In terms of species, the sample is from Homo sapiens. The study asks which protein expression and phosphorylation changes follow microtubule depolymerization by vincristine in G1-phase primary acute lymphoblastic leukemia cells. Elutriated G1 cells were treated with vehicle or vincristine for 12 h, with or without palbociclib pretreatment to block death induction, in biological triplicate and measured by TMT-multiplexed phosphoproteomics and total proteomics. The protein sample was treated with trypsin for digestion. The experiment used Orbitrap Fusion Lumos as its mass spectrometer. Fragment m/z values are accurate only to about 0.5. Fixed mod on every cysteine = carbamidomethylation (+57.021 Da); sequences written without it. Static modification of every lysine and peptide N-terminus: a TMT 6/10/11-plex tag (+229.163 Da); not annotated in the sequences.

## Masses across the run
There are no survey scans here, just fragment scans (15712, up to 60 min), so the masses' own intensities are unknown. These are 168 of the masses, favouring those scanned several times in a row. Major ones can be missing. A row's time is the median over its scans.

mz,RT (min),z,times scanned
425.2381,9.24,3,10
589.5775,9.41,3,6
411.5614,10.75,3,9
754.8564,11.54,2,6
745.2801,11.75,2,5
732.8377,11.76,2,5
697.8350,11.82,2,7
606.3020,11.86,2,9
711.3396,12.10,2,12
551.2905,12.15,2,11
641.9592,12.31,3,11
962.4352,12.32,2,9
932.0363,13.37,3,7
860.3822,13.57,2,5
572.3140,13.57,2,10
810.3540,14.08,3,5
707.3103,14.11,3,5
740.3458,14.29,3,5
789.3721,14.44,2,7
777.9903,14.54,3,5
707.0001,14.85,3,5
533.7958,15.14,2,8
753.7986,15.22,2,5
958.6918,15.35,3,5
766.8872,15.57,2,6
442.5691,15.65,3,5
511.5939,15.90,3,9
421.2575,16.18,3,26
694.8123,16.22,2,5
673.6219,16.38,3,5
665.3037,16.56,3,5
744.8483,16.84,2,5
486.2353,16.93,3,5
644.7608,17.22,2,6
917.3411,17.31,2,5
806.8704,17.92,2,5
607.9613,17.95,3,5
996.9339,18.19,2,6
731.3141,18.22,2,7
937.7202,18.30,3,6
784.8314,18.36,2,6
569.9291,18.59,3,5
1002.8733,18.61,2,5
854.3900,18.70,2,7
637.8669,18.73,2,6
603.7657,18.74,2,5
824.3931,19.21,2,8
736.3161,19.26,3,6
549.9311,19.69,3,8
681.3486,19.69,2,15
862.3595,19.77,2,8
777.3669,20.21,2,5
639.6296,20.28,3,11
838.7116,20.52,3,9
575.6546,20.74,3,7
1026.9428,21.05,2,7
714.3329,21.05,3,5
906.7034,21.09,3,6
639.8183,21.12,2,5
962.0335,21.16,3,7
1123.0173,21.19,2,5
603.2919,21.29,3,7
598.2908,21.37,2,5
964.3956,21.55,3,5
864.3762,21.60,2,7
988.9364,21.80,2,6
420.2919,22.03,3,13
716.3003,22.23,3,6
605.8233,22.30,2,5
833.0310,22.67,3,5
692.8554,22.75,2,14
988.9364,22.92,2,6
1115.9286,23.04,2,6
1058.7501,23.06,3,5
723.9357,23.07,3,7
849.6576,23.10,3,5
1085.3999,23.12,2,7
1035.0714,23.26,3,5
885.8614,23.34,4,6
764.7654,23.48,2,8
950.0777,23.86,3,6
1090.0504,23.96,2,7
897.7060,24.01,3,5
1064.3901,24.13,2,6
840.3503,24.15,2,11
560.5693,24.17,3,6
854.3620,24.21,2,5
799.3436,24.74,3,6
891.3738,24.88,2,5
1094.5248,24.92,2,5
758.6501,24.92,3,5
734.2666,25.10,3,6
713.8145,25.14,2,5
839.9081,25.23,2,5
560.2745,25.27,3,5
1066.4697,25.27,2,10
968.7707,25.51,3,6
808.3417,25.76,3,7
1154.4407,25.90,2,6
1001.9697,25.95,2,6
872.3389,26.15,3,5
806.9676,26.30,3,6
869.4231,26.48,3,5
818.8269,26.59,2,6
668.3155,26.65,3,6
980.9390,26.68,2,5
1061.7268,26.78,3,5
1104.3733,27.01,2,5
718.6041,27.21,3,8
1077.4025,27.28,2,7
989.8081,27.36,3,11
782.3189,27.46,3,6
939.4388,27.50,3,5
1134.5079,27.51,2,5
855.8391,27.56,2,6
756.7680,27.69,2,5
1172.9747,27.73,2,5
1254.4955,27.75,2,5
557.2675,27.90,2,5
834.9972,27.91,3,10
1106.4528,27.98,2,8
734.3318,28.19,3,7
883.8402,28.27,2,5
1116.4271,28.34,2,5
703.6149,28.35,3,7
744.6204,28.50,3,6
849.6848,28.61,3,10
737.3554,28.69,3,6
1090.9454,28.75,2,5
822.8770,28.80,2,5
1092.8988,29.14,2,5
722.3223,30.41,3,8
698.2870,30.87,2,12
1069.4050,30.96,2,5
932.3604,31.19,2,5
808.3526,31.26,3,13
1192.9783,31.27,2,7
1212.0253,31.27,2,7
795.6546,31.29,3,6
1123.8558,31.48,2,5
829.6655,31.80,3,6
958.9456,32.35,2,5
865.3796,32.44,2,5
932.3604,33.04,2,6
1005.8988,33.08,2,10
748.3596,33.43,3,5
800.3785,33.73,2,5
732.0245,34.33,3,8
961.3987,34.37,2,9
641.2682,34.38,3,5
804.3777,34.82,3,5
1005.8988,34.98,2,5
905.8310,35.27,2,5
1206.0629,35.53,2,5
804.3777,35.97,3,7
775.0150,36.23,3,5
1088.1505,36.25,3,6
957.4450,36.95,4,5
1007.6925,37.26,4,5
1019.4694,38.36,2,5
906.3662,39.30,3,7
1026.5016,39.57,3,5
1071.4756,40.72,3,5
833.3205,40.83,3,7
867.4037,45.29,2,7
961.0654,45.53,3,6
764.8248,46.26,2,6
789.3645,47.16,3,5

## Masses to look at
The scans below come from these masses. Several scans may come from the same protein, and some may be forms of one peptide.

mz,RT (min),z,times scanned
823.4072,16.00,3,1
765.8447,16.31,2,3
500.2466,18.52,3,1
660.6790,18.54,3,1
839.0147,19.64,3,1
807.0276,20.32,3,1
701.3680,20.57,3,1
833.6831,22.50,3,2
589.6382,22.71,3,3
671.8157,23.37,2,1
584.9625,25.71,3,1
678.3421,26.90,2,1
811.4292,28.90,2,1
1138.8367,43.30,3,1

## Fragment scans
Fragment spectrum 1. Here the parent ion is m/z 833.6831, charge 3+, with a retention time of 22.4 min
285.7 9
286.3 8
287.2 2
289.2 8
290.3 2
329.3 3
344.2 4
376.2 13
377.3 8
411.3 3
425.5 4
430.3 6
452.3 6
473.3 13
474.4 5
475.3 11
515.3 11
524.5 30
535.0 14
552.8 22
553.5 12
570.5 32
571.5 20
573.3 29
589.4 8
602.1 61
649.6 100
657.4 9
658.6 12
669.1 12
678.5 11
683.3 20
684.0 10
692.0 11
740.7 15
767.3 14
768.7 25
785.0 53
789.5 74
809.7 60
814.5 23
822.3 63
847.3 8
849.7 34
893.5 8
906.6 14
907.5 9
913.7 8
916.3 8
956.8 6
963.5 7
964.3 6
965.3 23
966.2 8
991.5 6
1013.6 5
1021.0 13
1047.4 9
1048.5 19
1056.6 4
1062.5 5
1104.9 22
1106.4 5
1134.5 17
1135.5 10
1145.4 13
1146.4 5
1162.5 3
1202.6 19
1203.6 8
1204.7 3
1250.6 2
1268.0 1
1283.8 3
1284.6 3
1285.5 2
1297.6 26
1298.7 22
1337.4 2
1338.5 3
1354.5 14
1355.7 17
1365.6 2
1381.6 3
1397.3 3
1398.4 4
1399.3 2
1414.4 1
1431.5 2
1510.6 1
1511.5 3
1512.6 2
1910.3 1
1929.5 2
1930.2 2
Likeliest peptide: NMGGPYGGGNYGPGGSGGS[+79.9663]GGYGGR
Posterior probability: 75%
Runners-up: NMGGPYGGGNYGPGGS[+79.9663]GGSGGYGGR (20%)
These differ only in where the modification sits.
Source protein: Heterogeneous nuclear ribonucleoproteins A2/B1 (HNRNPA2B1, P22626)
Explained peaks under the best match: {"289.2": "y3", "344.2": "b1", "452.3": "y4", "475.3": "b2", "515.3": "b3-NH3", "524.5": "y13-H3PO4++ or y12++", "552.8": "y14-H3PO4++", "573.3": "y13++", "589.4": "b4", "602.1": "y14++", "649.6": "b11++", "669.1": "b12-H2O++", "683.3": "y15++", "740.7": "y16++", "768.7": "y17++", "847.3": "y9", "849.7": "b6", "893.5": "y11-H3PO4", "906.6": "b7", "916.3": "y10-H2O", "963.5": "b8", "964.3": "b8 isotope", "991.5": "y11", "1048.5": "y12", "1134.5": "b10 or b23++", "1145.4": "y13", "1146.4": "y13 isotope", "1202.6": "y14", "1203.6": "y14 isotope", "1297.6": "b11", "1298.7": "b11 isotope", "1354.5": "b12", "1365.6": "y15", "1381.6": "y16-H3PO4"}

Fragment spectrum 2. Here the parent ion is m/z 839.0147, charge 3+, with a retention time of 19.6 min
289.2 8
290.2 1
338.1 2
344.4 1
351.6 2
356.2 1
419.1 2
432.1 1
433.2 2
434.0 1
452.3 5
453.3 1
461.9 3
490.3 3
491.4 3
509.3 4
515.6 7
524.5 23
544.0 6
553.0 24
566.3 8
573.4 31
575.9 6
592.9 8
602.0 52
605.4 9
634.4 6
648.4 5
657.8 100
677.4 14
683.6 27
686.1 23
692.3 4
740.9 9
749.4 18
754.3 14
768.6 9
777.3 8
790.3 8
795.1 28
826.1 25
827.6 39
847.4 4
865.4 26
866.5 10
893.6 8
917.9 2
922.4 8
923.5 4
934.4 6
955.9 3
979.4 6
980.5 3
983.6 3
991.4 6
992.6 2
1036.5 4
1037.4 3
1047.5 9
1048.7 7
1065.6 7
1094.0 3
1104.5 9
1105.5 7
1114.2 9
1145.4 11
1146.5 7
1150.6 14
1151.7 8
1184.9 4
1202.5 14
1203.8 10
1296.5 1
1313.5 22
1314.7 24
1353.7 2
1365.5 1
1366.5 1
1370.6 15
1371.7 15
Likeliest peptide: NM[+15.9949]GGPYGGGNYGPGGSGGS[+79.9663]GGYGGR
Posterior probability: 98%
Source protein: Heterogeneous nuclear ribonucleoproteins A2/B1 (HNRNPA2B1, P22626)
Explained peaks: {"289.2": "y3", "452.3": "y4", "453.3": "y4 isotope", "509.3": "y5", "524.5": "y12++ or y13-H3PO4++", "553.0": "y14-H3PO4++", "566.3": "y6", "573.4": "y13++", "592.9": "y14-H2O++", "602.0": "y14++", "605.4": "b4", "634.4": "y15-H3PO4++", "657.8": "b11++", "683.6": "y15++", "686.1": "b12++", "692.3": "y8-H3PO4", "749.4": "y9-H3PO4", "754.3": "b14-H2O++ or b14-NH3++", "768.6": "y17++", "790.3": "y8", "826.1": "y19++ or b16-H2O++", "865.4": "b6", "866.5": "b6 isotope", "922.4": "b7", "923.5": "b7 isotope", "934.4": "y10", "955.9": "y21++", "979.4": "b8", "980.5": "b8 isotope", "983.6": "b21-H3PO4++", "991.4": "y11", "992.6": "y11 isotope", "1036.5": "b9", "1047.5": "y13-H3PO4", "1104.5": "y14-H3PO4", "1105.5": "y14-H3PO4 isotope", "1114.2": "b22++", "1145.4": "y13", "1146.5": "y13 isotope", "1150.6": "b10", "1151.7": "b10 isotope", "1202.5": "y14", "1313.5": "b11", "1365.5": "y15", "1366.5": "y15 isotope", "1370.6": "b12", "1371.7": "b12 isotope"}

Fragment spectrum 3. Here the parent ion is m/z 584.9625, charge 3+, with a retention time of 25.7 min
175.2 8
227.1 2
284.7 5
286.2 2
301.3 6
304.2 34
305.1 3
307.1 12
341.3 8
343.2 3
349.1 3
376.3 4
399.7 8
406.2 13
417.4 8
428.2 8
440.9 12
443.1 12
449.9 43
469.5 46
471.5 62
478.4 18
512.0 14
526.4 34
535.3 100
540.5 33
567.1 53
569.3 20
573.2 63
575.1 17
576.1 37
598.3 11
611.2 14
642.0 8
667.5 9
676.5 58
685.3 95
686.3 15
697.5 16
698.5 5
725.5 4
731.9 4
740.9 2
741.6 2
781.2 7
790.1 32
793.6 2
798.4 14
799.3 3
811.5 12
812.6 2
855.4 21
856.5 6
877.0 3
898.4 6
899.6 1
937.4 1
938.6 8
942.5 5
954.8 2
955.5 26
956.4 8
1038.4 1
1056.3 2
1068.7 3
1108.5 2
Likeliest peptide: LGAPENSGIS[+79.9663]TLER
Posterior probability: 70%
Runners-up: LGAPENSGIST[+79.9663]LER (30%)
These differ only in where the modification sits.
Source protein: FERM, ARHGEF and pleckstrin domain-containing protein 1 (FARP1, Q9Y4F1)
Explained peaks under the best match: {"175.2": "y1", "284.7": "b4++", "304.2": "y2", "399.7": "y6++", "406.2": "b6++", "417.4": "y3", "428.2": "y7++", "440.9": "b7-H2O++", "449.9": "b7++", "469.5": "b8-H2O++", "471.5": "y8++ or b3", "478.4": "b8++", "535.3": "b9++", "569.3": "b10-H3PO4++", "642.0": "y11++", "676.5": "b12-H3PO4++", "685.3": "y5", "686.3": "y5 isotope", "697.5": "b5", "698.5": "b5 isotope", "725.5": "b12++", "740.9": "b13-H3PO4++", "790.1": "b13++", "798.4": "y6", "799.3": "y6 isotope", "811.5": "b6", "812.6": "b6 isotope", "855.4": "y7", "856.5": "y7 isotope", "898.4": "b7", "899.6": "b7 isotope", "942.5": "y8", "955.5": "b8", "956.4": "b8 isotope", "1068.7": "b9"}

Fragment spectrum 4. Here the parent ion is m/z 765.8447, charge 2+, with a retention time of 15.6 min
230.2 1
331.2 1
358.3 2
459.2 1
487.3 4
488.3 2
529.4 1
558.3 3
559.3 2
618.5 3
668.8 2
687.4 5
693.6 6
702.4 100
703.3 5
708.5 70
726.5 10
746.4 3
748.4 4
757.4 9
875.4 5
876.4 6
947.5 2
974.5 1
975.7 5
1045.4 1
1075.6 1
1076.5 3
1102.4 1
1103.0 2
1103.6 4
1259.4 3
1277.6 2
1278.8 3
Likeliest peptide: QEMQEVQS[+79.9663]SR
Posterior probability: 50%
Runners-up: QEMQEVQSS[+79.9663]R (40%)
These differ only in where the modification sits.
Source protein: Heterogeneous nuclear ribonucleoproteins A2/B1 (HNRNPA2B1, P22626)
Explained peaks under the best match: {"331.2": "y3-H3PO4", "358.3": "b1", "487.3": "b2", "488.3": "b2 isotope", "558.3": "y5-H3PO4", "618.5": "b3", "687.4": "y6-H3PO4", "746.4": "b4", "875.4": "b5", "974.5": "b6", "1075.6": "y9-H3PO4"}

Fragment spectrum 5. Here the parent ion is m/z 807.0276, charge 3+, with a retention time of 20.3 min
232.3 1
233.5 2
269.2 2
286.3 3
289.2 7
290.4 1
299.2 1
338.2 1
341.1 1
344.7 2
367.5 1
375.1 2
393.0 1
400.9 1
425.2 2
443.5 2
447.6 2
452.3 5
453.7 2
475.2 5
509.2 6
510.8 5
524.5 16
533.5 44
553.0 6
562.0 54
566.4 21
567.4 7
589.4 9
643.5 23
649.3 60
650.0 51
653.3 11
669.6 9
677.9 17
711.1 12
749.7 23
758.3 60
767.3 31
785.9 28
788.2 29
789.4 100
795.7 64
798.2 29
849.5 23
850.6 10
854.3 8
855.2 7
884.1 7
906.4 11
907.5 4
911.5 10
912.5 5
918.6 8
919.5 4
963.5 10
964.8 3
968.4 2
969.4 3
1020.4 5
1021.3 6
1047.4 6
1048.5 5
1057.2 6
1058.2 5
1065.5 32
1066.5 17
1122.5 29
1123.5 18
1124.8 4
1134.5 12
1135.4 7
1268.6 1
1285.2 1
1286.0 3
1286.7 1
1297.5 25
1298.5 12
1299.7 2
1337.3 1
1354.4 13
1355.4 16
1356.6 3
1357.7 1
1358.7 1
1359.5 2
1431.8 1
Relative to scan 2, this peptide measures about 95.96 Da lighter. The peaks in common include scan 2's y3, y4, y5 and y6.
Likeliest peptide: NMGGPYGGGNYGPGGSGGSGGYGGR
Posterior probability: 99%
Source protein: Heterogeneous nuclear ribonucleoproteins A2/B1 (HNRNPA2B1, P22626)
Explained peaks: {"289.2": "y3", "452.3": "y4", "475.2": "b2", "509.2": "y5", "533.5": "y13++", "562.0": "y14++", "566.4": "y6", "567.4": "y6 isotope", "589.4": "b4", "643.5": "y15++", "649.3": "b11++", "653.3": "y7", "677.9": "b12++", "767.3": "y9", "785.9": "y19++", "849.5": "b6", "850.6": "b6 isotope", "854.3": "y10", "884.1": "b18++", "906.4": "b7", "907.5": "b7 isotope", "911.5": "y11", "912.5": "y11 isotope", "918.6": "b19-H2O++", "963.5": "b8", "968.4": "y12", "1020.4": "b9", "1047.4": "y13-H2O", "1048.5": "y13-H2O isotope", "1057.2": "b22-H2O++", "1065.5": "y13", "1066.5": "y13 isotope", "1122.5": "y14", "1123.5": "y14 isotope", "1134.5": "b10", "1135.4": "b10 isotope", "1297.5": "b11", "1298.5": "b11 isotope", "1354.4": "b12"}

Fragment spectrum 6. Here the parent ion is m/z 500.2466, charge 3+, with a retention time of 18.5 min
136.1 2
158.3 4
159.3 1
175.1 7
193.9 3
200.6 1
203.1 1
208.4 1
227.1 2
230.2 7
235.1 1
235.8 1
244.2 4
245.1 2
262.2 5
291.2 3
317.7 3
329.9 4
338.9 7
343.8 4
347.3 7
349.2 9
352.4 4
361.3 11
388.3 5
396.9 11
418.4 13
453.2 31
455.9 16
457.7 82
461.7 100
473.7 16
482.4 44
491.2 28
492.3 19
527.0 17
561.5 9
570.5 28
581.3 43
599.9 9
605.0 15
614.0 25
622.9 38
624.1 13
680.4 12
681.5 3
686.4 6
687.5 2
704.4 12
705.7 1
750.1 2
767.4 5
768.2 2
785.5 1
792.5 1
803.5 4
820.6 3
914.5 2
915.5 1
Likeliest peptide: RTFSVYS[+79.9663]SSR
Posterior probability: 90%
Runners-up: RTFSVYSS[+79.9663]SR (5%)
These differ only in where the modification sits.
Source protein: Vacuolar protein sorting-associated protein 51 homolog (VPS51, Q9UID3)
Explained peaks under the best match: {"136.1": "Imm-Y", "175.1": "y1", "193.9": "b1++", "262.2": "y2", "291.2": "y5-H3PO4++", "317.7": "b3++", "349.2": "y3", "361.3": "b4++", "457.7": "y8-H3PO4++", "527.0": "b7-H3PO4++", "570.5": "b8-H3PO4++", "581.3": "y5-H3PO4", "614.0": "b9-H3PO4++", "680.4": "y6-H3PO4", "681.5": "y6-H3PO4 isotope", "704.4": "b4-NH3", "767.4": "y7-H3PO4", "768.2": "y7-H3PO4 isotope", "803.5": "b5-NH3", "820.6": "b5", "914.5": "y8-H3PO4", "915.5": "y8-H3PO4 isotope"}

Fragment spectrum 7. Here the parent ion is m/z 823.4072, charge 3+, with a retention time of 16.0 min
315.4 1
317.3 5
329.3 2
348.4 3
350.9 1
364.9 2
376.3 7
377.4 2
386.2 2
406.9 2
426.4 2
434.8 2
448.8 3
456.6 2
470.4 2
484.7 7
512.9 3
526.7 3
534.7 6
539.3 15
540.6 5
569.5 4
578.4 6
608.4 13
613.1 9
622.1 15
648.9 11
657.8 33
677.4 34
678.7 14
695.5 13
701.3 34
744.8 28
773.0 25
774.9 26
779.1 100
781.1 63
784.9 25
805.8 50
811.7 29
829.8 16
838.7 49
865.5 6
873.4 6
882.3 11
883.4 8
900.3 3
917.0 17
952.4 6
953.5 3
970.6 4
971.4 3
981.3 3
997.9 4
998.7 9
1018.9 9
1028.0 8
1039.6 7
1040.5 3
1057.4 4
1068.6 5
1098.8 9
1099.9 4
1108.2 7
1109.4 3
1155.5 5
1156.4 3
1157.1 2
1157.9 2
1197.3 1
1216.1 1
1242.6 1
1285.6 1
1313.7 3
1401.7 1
Likeliest peptide: RSPSAPAATSSASSSTSS[+79.9663]YK
Posterior probability: 70%
Runners-up: RSPSAPAATSSASSSTS[+79.9663]SYK (15%); RSPSAPAATSSASSS[+79.9663]TSSYK (10%)
These differ only in where the modification sits.
Source protein: Leucine-rich repeat-containing protein 41 (LRRC41, Q15345)
Explained peaks under the best match: {"348.4": "y4-H3PO4++", "364.9": "b5++", "376.3": "y1", "377.4": "y1 isotope", "386.2": "b1", "448.8": "b7++", "539.3": "y2", "608.4": "y3-H3PO4 or y10-H3PO4++", "613.1": "b11-H2O++", "622.1": "b11++", "695.5": "y4-H3PO4", "744.8": "b14++", "779.1": "b15-H2O++", "829.8": "b16-H2O++ or b16-NH3++", "838.7": "b16++", "882.3": "b17++", "970.6": "y7-H3PO4", "971.4": "y7-H3PO4 isotope", "981.3": "y6", "997.9": "b19-H3PO4++", "998.7": "y18++", "1242.6": "b11"}

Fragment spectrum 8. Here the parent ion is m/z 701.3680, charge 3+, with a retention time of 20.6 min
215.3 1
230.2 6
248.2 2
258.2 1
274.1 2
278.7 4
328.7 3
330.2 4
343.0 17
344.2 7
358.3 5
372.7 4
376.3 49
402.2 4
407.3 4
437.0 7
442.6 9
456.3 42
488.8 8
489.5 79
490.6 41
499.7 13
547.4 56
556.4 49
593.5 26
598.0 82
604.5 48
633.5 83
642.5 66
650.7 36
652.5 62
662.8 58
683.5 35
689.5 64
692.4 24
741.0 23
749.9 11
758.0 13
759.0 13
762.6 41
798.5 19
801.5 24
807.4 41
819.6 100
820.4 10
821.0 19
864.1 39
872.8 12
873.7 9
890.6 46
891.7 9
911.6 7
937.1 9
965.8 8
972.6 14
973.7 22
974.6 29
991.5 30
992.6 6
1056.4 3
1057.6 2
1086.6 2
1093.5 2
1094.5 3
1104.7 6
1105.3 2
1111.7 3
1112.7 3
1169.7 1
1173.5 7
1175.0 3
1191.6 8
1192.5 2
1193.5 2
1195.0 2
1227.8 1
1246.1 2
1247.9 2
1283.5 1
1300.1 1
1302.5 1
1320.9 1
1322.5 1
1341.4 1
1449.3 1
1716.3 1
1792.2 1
Likeliest peptide: RS[+79.9663]TQESLTAGGTDLK
Posterior probability: 75%
Runners-up: RST[+79.9663]QESLTAGGTDLK (20%)
These differ only in where the modification sits.
Source protein: Leucine-rich repeat-containing protein 41 (LRRC41, Q15345)
Explained peaks under the best match: {"278.7": "b3-H3PO4++", "343.0": "b4-H3PO4++", "376.3": "y1", "407.3": "b5-H3PO4++", "437.0": "y7-H2O++", "456.3": "b5++", "489.5": "y2", "499.7": "b6++", "547.4": "b7-H2O++", "556.4": "b7++", "593.5": "b9-H3PO4++", "598.0": "b8-H2O++", "604.5": "y3", "633.5": "b9-H2O++", "642.5": "b9++", "650.7": "b11-H3PO4++", "741.0": "b12-H2O++", "749.9": "b12++", "762.6": "y5", "798.5": "b13-H2O++", "801.5": "y6-H2O", "807.4": "b13++", "819.6": "y6", "820.4": "y6 isotope", "864.1": "b14++", "890.6": "y7", "891.7": "y7 isotope", "911.6": "b5", "974.6": "y8-NH3", "991.5": "y8", "992.6": "y8 isotope", "1094.5": "b7-NH3", "1104.7": "y9", "1111.7": "b7", "1112.7": "b7 isotope", "1191.6": "y10", "1192.5": "y10 isotope", "1320.9": "y11"}

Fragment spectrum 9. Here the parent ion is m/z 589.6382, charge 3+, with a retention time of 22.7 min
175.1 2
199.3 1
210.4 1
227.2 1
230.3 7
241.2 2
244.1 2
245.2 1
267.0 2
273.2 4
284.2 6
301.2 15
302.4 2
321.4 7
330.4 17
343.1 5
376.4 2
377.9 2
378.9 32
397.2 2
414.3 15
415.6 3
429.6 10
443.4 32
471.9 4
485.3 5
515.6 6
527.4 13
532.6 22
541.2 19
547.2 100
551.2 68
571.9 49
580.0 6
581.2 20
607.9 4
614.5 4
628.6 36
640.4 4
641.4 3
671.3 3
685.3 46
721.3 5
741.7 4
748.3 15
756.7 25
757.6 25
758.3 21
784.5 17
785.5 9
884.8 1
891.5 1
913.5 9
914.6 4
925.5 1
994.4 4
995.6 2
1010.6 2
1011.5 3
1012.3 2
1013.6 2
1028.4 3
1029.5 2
Likeliest peptide: APSRDEGSLLLGS[+79.9663]R
Posterior probability: 99%
Source protein: Leucine-rich repeat-containing protein 41 (LRRC41, Q15345)
Explained peaks: {"244.1": "y2-H3PO4", "273.2": "a1", "301.2": "b1 or y3-H3PO4", "378.9": "b5++", "414.3": "y4-H3PO4", "443.4": "b6++", "471.9": "b7++", "485.3": "b3", "527.4": "y5-H3PO4", "571.9": "b9++", "628.6": "b10++", "640.4": "y6-H3PO4", "685.3": "y12++ or b11++", "721.3": "y6-NH3", "748.3": "b13-H3PO4++", "784.5": "y8-H3PO4", "785.5": "y8-H3PO4 isotope", "913.5": "y9-H3PO4", "914.6": "y9-H3PO4 isotope", "994.4": "y9-NH3", "1028.4": "y10-H3PO4"}

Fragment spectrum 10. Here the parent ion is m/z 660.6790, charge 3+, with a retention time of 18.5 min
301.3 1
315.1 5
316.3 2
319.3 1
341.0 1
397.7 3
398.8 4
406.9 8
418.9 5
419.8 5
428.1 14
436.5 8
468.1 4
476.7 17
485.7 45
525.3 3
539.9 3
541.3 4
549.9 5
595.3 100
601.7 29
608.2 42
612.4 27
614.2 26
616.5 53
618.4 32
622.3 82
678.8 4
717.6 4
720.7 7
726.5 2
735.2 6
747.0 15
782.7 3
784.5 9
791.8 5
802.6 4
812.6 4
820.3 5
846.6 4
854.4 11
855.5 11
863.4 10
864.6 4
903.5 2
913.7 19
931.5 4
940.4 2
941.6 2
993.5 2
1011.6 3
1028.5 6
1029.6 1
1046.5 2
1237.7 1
Likeliest peptide: GRAPS[+79.9663]RDEGSLLLGSR
Posterior probability: 95%
Source protein: Leucine-rich repeat-containing protein 41 (LRRC41, Q15345)
Explained peaks: {"418.9": "b6-H3PO4++", "476.7": "b7-H3PO4++", "525.3": "b7++", "601.7": "y11++", "618.4": "b9++", "720.7": "y14-H3PO4++", "782.7": "b13-H3PO4++", "784.5": "y8-H2O", "802.6": "y8", "854.4": "b15-H3PO4++", "903.5": "b15++", "931.5": "y9", "1028.5": "y10-H2O", "1029.6": "y10-H2O isotope", "1046.5": "y10"}

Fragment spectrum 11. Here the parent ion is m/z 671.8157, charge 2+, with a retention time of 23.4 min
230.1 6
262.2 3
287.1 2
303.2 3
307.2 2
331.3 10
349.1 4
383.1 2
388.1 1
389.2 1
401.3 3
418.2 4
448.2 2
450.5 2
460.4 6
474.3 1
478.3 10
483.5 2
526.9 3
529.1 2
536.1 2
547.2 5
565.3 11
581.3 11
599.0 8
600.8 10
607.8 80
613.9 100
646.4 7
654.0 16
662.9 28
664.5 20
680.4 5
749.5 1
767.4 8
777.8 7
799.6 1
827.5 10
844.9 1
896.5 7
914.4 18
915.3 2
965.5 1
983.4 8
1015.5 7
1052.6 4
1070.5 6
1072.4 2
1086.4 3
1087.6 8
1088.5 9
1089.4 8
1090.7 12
Against scan 6, the neutral mass is about 156.10 Da lighter. The peaks in common include scan 6's y2 and y3. Moved by the same mass: that scan's b5 to 664.5 (b4 here).
Likeliest peptide: TFSVYS[+79.9663]SSR
Posterior probability: 85%
Runners-up: TFSVYSS[+79.9663]SR (10%)
These differ only in where the modification sits.
Source protein: Vacuolar protein sorting-associated protein 51 homolog (VPS51, Q9UID3)
Explained peaks under the best match: {"262.2": "y2", "303.2": "a1", "331.3": "b1", "349.1": "y3", "418.2": "y4-H3PO4", "460.4": "b2-H2O", "478.3": "b2", "547.2": "b3-H2O", "565.3": "b3", "581.3": "y5-H3PO4", "646.4": "b4-H2O", "662.9": "prec-H2O++", "664.5": "b4", "680.4": "y6-H3PO4", "767.4": "y7-H3PO4", "827.5": "b5", "896.5": "b6-H3PO4", "914.4": "y8-H3PO4", "915.3": "y8-H3PO4 isotope", "983.4": "b7-H3PO4", "1070.5": "b8-H3PO4"}

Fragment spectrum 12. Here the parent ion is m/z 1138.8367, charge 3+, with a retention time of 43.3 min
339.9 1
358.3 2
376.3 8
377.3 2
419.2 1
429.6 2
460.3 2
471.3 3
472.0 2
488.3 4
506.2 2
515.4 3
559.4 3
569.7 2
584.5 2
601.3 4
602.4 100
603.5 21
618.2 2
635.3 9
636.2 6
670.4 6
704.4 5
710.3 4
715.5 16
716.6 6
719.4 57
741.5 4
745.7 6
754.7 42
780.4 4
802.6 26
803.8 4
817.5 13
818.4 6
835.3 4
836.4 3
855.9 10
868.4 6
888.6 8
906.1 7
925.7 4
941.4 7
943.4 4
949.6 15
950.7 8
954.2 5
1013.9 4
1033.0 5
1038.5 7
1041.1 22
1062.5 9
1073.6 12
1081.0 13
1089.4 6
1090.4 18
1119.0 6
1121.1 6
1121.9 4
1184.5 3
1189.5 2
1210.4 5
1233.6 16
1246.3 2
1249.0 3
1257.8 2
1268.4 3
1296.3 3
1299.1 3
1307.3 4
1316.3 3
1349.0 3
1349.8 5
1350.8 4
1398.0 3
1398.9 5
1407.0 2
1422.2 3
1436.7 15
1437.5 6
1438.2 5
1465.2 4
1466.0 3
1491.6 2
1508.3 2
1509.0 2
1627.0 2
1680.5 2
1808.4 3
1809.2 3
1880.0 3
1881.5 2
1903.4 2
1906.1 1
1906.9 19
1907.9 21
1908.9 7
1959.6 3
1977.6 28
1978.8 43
Likeliest peptide: QIT[+79.9663]QEEDDS[+79.9663]DEEVAPENFFSLPEK
Posterior probability: 99%
Source protein: Proline-rich protein PRCC (PRCC, Q92733)
Explained peaks: {"376.3": "y1", "377.3": "y1 isotope", "471.3": "b2", "602.4": "y3", "603.5": "y3 isotope", "715.5": "y4", "716.6": "y4 isotope", "719.4": "y10++", "754.7": "y11++", "780.4": "b4", "802.6": "y5", "803.8": "y5 isotope", "855.9": "b12-H3PO4++", "949.6": "y6", "950.7": "y6 isotope", "1184.5": "b18-H3PO4++", "1233.6": "b18++", "1307.3": "b19++", "1436.7": "y10", "1978.8": "b14"}

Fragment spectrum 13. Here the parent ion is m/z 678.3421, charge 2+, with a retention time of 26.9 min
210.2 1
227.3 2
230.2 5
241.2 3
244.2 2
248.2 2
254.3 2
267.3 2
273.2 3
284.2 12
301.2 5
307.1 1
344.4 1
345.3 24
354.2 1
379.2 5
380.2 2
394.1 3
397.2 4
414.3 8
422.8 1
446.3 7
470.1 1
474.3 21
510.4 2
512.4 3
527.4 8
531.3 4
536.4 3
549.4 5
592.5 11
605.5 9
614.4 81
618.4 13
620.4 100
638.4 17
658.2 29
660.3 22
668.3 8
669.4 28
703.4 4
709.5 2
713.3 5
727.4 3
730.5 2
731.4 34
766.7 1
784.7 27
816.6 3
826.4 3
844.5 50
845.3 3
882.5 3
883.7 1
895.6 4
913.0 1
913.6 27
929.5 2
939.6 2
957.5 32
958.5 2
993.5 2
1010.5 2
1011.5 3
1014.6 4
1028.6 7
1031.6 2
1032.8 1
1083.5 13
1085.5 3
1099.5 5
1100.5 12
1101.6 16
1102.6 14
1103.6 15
Likeliest peptide: DEGSLLLGS[+79.9663]R
Posterior probability: 99%
Source protein: Leucine-rich repeat-containing protein 41 (LRRC41, Q15345)
Explained peaks: {"244.2": "y2-H3PO4", "301.2": "y3-H3PO4", "345.3": "b1", "414.3": "y4-H3PO4", "446.3": "a2", "474.3": "b2", "512.4": "y4", "527.4": "y5-H3PO4", "531.3": "b3", "618.4": "b4", "669.4": "prec-H2O++", "703.4": "a5", "713.3": "b5-H2O", "727.4": "y7-H3PO4", "731.4": "b5", "816.6": "a6", "826.4": "b6-H2O", "844.5": "b6", "845.3": "b6 isotope", "882.5": "y8", "883.7": "y8 isotope", "913.6": "y9-H3PO4", "929.5": "a7", "939.6": "b7-H2O", "957.5": "b7", "958.5": "b7 isotope", "993.5": "y9-H2O", "1011.5": "y9", "1014.6": "b8", "1083.5": "b9-H3PO4"}

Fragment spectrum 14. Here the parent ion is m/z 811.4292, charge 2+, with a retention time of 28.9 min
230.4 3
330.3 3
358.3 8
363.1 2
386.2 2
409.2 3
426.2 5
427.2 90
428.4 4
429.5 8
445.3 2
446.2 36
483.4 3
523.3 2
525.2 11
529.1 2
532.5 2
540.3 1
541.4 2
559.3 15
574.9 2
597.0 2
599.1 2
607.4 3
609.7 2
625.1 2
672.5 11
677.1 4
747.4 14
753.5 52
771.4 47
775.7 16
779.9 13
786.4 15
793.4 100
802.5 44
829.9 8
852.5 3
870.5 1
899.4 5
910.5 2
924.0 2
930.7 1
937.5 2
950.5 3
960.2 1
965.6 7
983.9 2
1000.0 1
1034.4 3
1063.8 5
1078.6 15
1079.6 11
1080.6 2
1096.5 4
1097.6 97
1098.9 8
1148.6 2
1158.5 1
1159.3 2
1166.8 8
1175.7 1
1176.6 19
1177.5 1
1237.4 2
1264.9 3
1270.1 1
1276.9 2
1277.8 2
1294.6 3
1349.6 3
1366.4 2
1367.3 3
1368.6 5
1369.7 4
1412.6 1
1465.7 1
Likeliest peptide: QS[+79.9663]PTLNLLPSSR
Posterior probability: 99%
Source protein: Ubinuclein-2 (UBN2, Q6ZU65)
Explained peaks: {"330.3": "a1", "358.3": "b1", "427.2": "b2-H3PO4", "428.4": "b2-H3PO4 isotope", "446.2": "y4", "525.2": "b2", "541.4": "y5-H2O", "559.3": "y5", "672.5": "y6", "786.4": "y7", "802.5": "prec-H2O++", "852.5": "b6-H3PO4", "899.4": "y8", "950.5": "b6", "965.6": "b7-H3PO4", "1078.6": "b8-H3PO4", "1097.6": "y10", "1166.8": "y11-H3PO4", "1175.7": "b9-H3PO4", "1176.6": "b8", "1177.5": "b8 isotope", "1349.6": "b11-H3PO4"}

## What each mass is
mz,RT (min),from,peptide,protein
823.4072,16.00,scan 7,RSPSAPAATSSASSSTSS[+79.9663]YK (site uncertain),LRRC41
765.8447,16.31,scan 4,QEMQEVQS[+79.9663]SR (site uncertain),HNRNPA2B1
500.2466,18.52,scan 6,RTFSVYS[+79.9663]SSR (site uncertain),VPS51
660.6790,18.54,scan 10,GRAPS[+79.9663]RDEGSLLLGSR,LRRC41
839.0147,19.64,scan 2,NM[+15.9949]GGPYGGGNYGPGGSGGS[+79.9663]GGYGGR,HNRNPA2B1
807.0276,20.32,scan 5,NMGGPYGGGNYGPGGSGGSGGYGGR,HNRNPA2B1
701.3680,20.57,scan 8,RS[+79.9663]TQESLTAGGTDLK (site uncertain),LRRC41
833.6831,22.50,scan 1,NMGGPYGGGNYGPGGSGGS[+79.9663]GGYGGR (site uncertain),HNRNPA2B1
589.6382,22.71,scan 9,APSRDEGSLLLGS[+79.9663]R,LRRC41
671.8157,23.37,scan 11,TFSVYS[+79.9663]SSR (site uncertain),VPS51
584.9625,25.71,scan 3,LGAPENSGIS[+79.9663]TLER (site uncertain),FARP1
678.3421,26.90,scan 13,DEGSLLLGS[+79.9663]R,LRRC41
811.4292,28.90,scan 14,QS[+79.9663]PTLNLLPSSR,UBN2
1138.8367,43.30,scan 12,QIT[+79.9663]QEEDDS[+79.9663]DEEVAPENFFSLPEK,PRCC

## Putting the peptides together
- Scans 1, 2, 4 and 5: 2 peptides of Heterogeneous nuclear ribonucleoproteins A2/B1 (HNRNPA2B1, P22626). These scans cover residues 191-200 and 326-350 of its 353 residues.
- Scans 6 and 11: 2 peptides of Vacuolar protein sorting-associated protein 51 homolog (VPS51, Q9UID3). These scans cover residues 646-655 of its 782 residues.
- Scans 7, 8, 9, 10 and 13: 5 peptides of Leucine-rich repeat-containing protein 41 (LRRC41, Q15345). These scans cover residues 272-287, 325-339 and 356-375 of its 812 residues.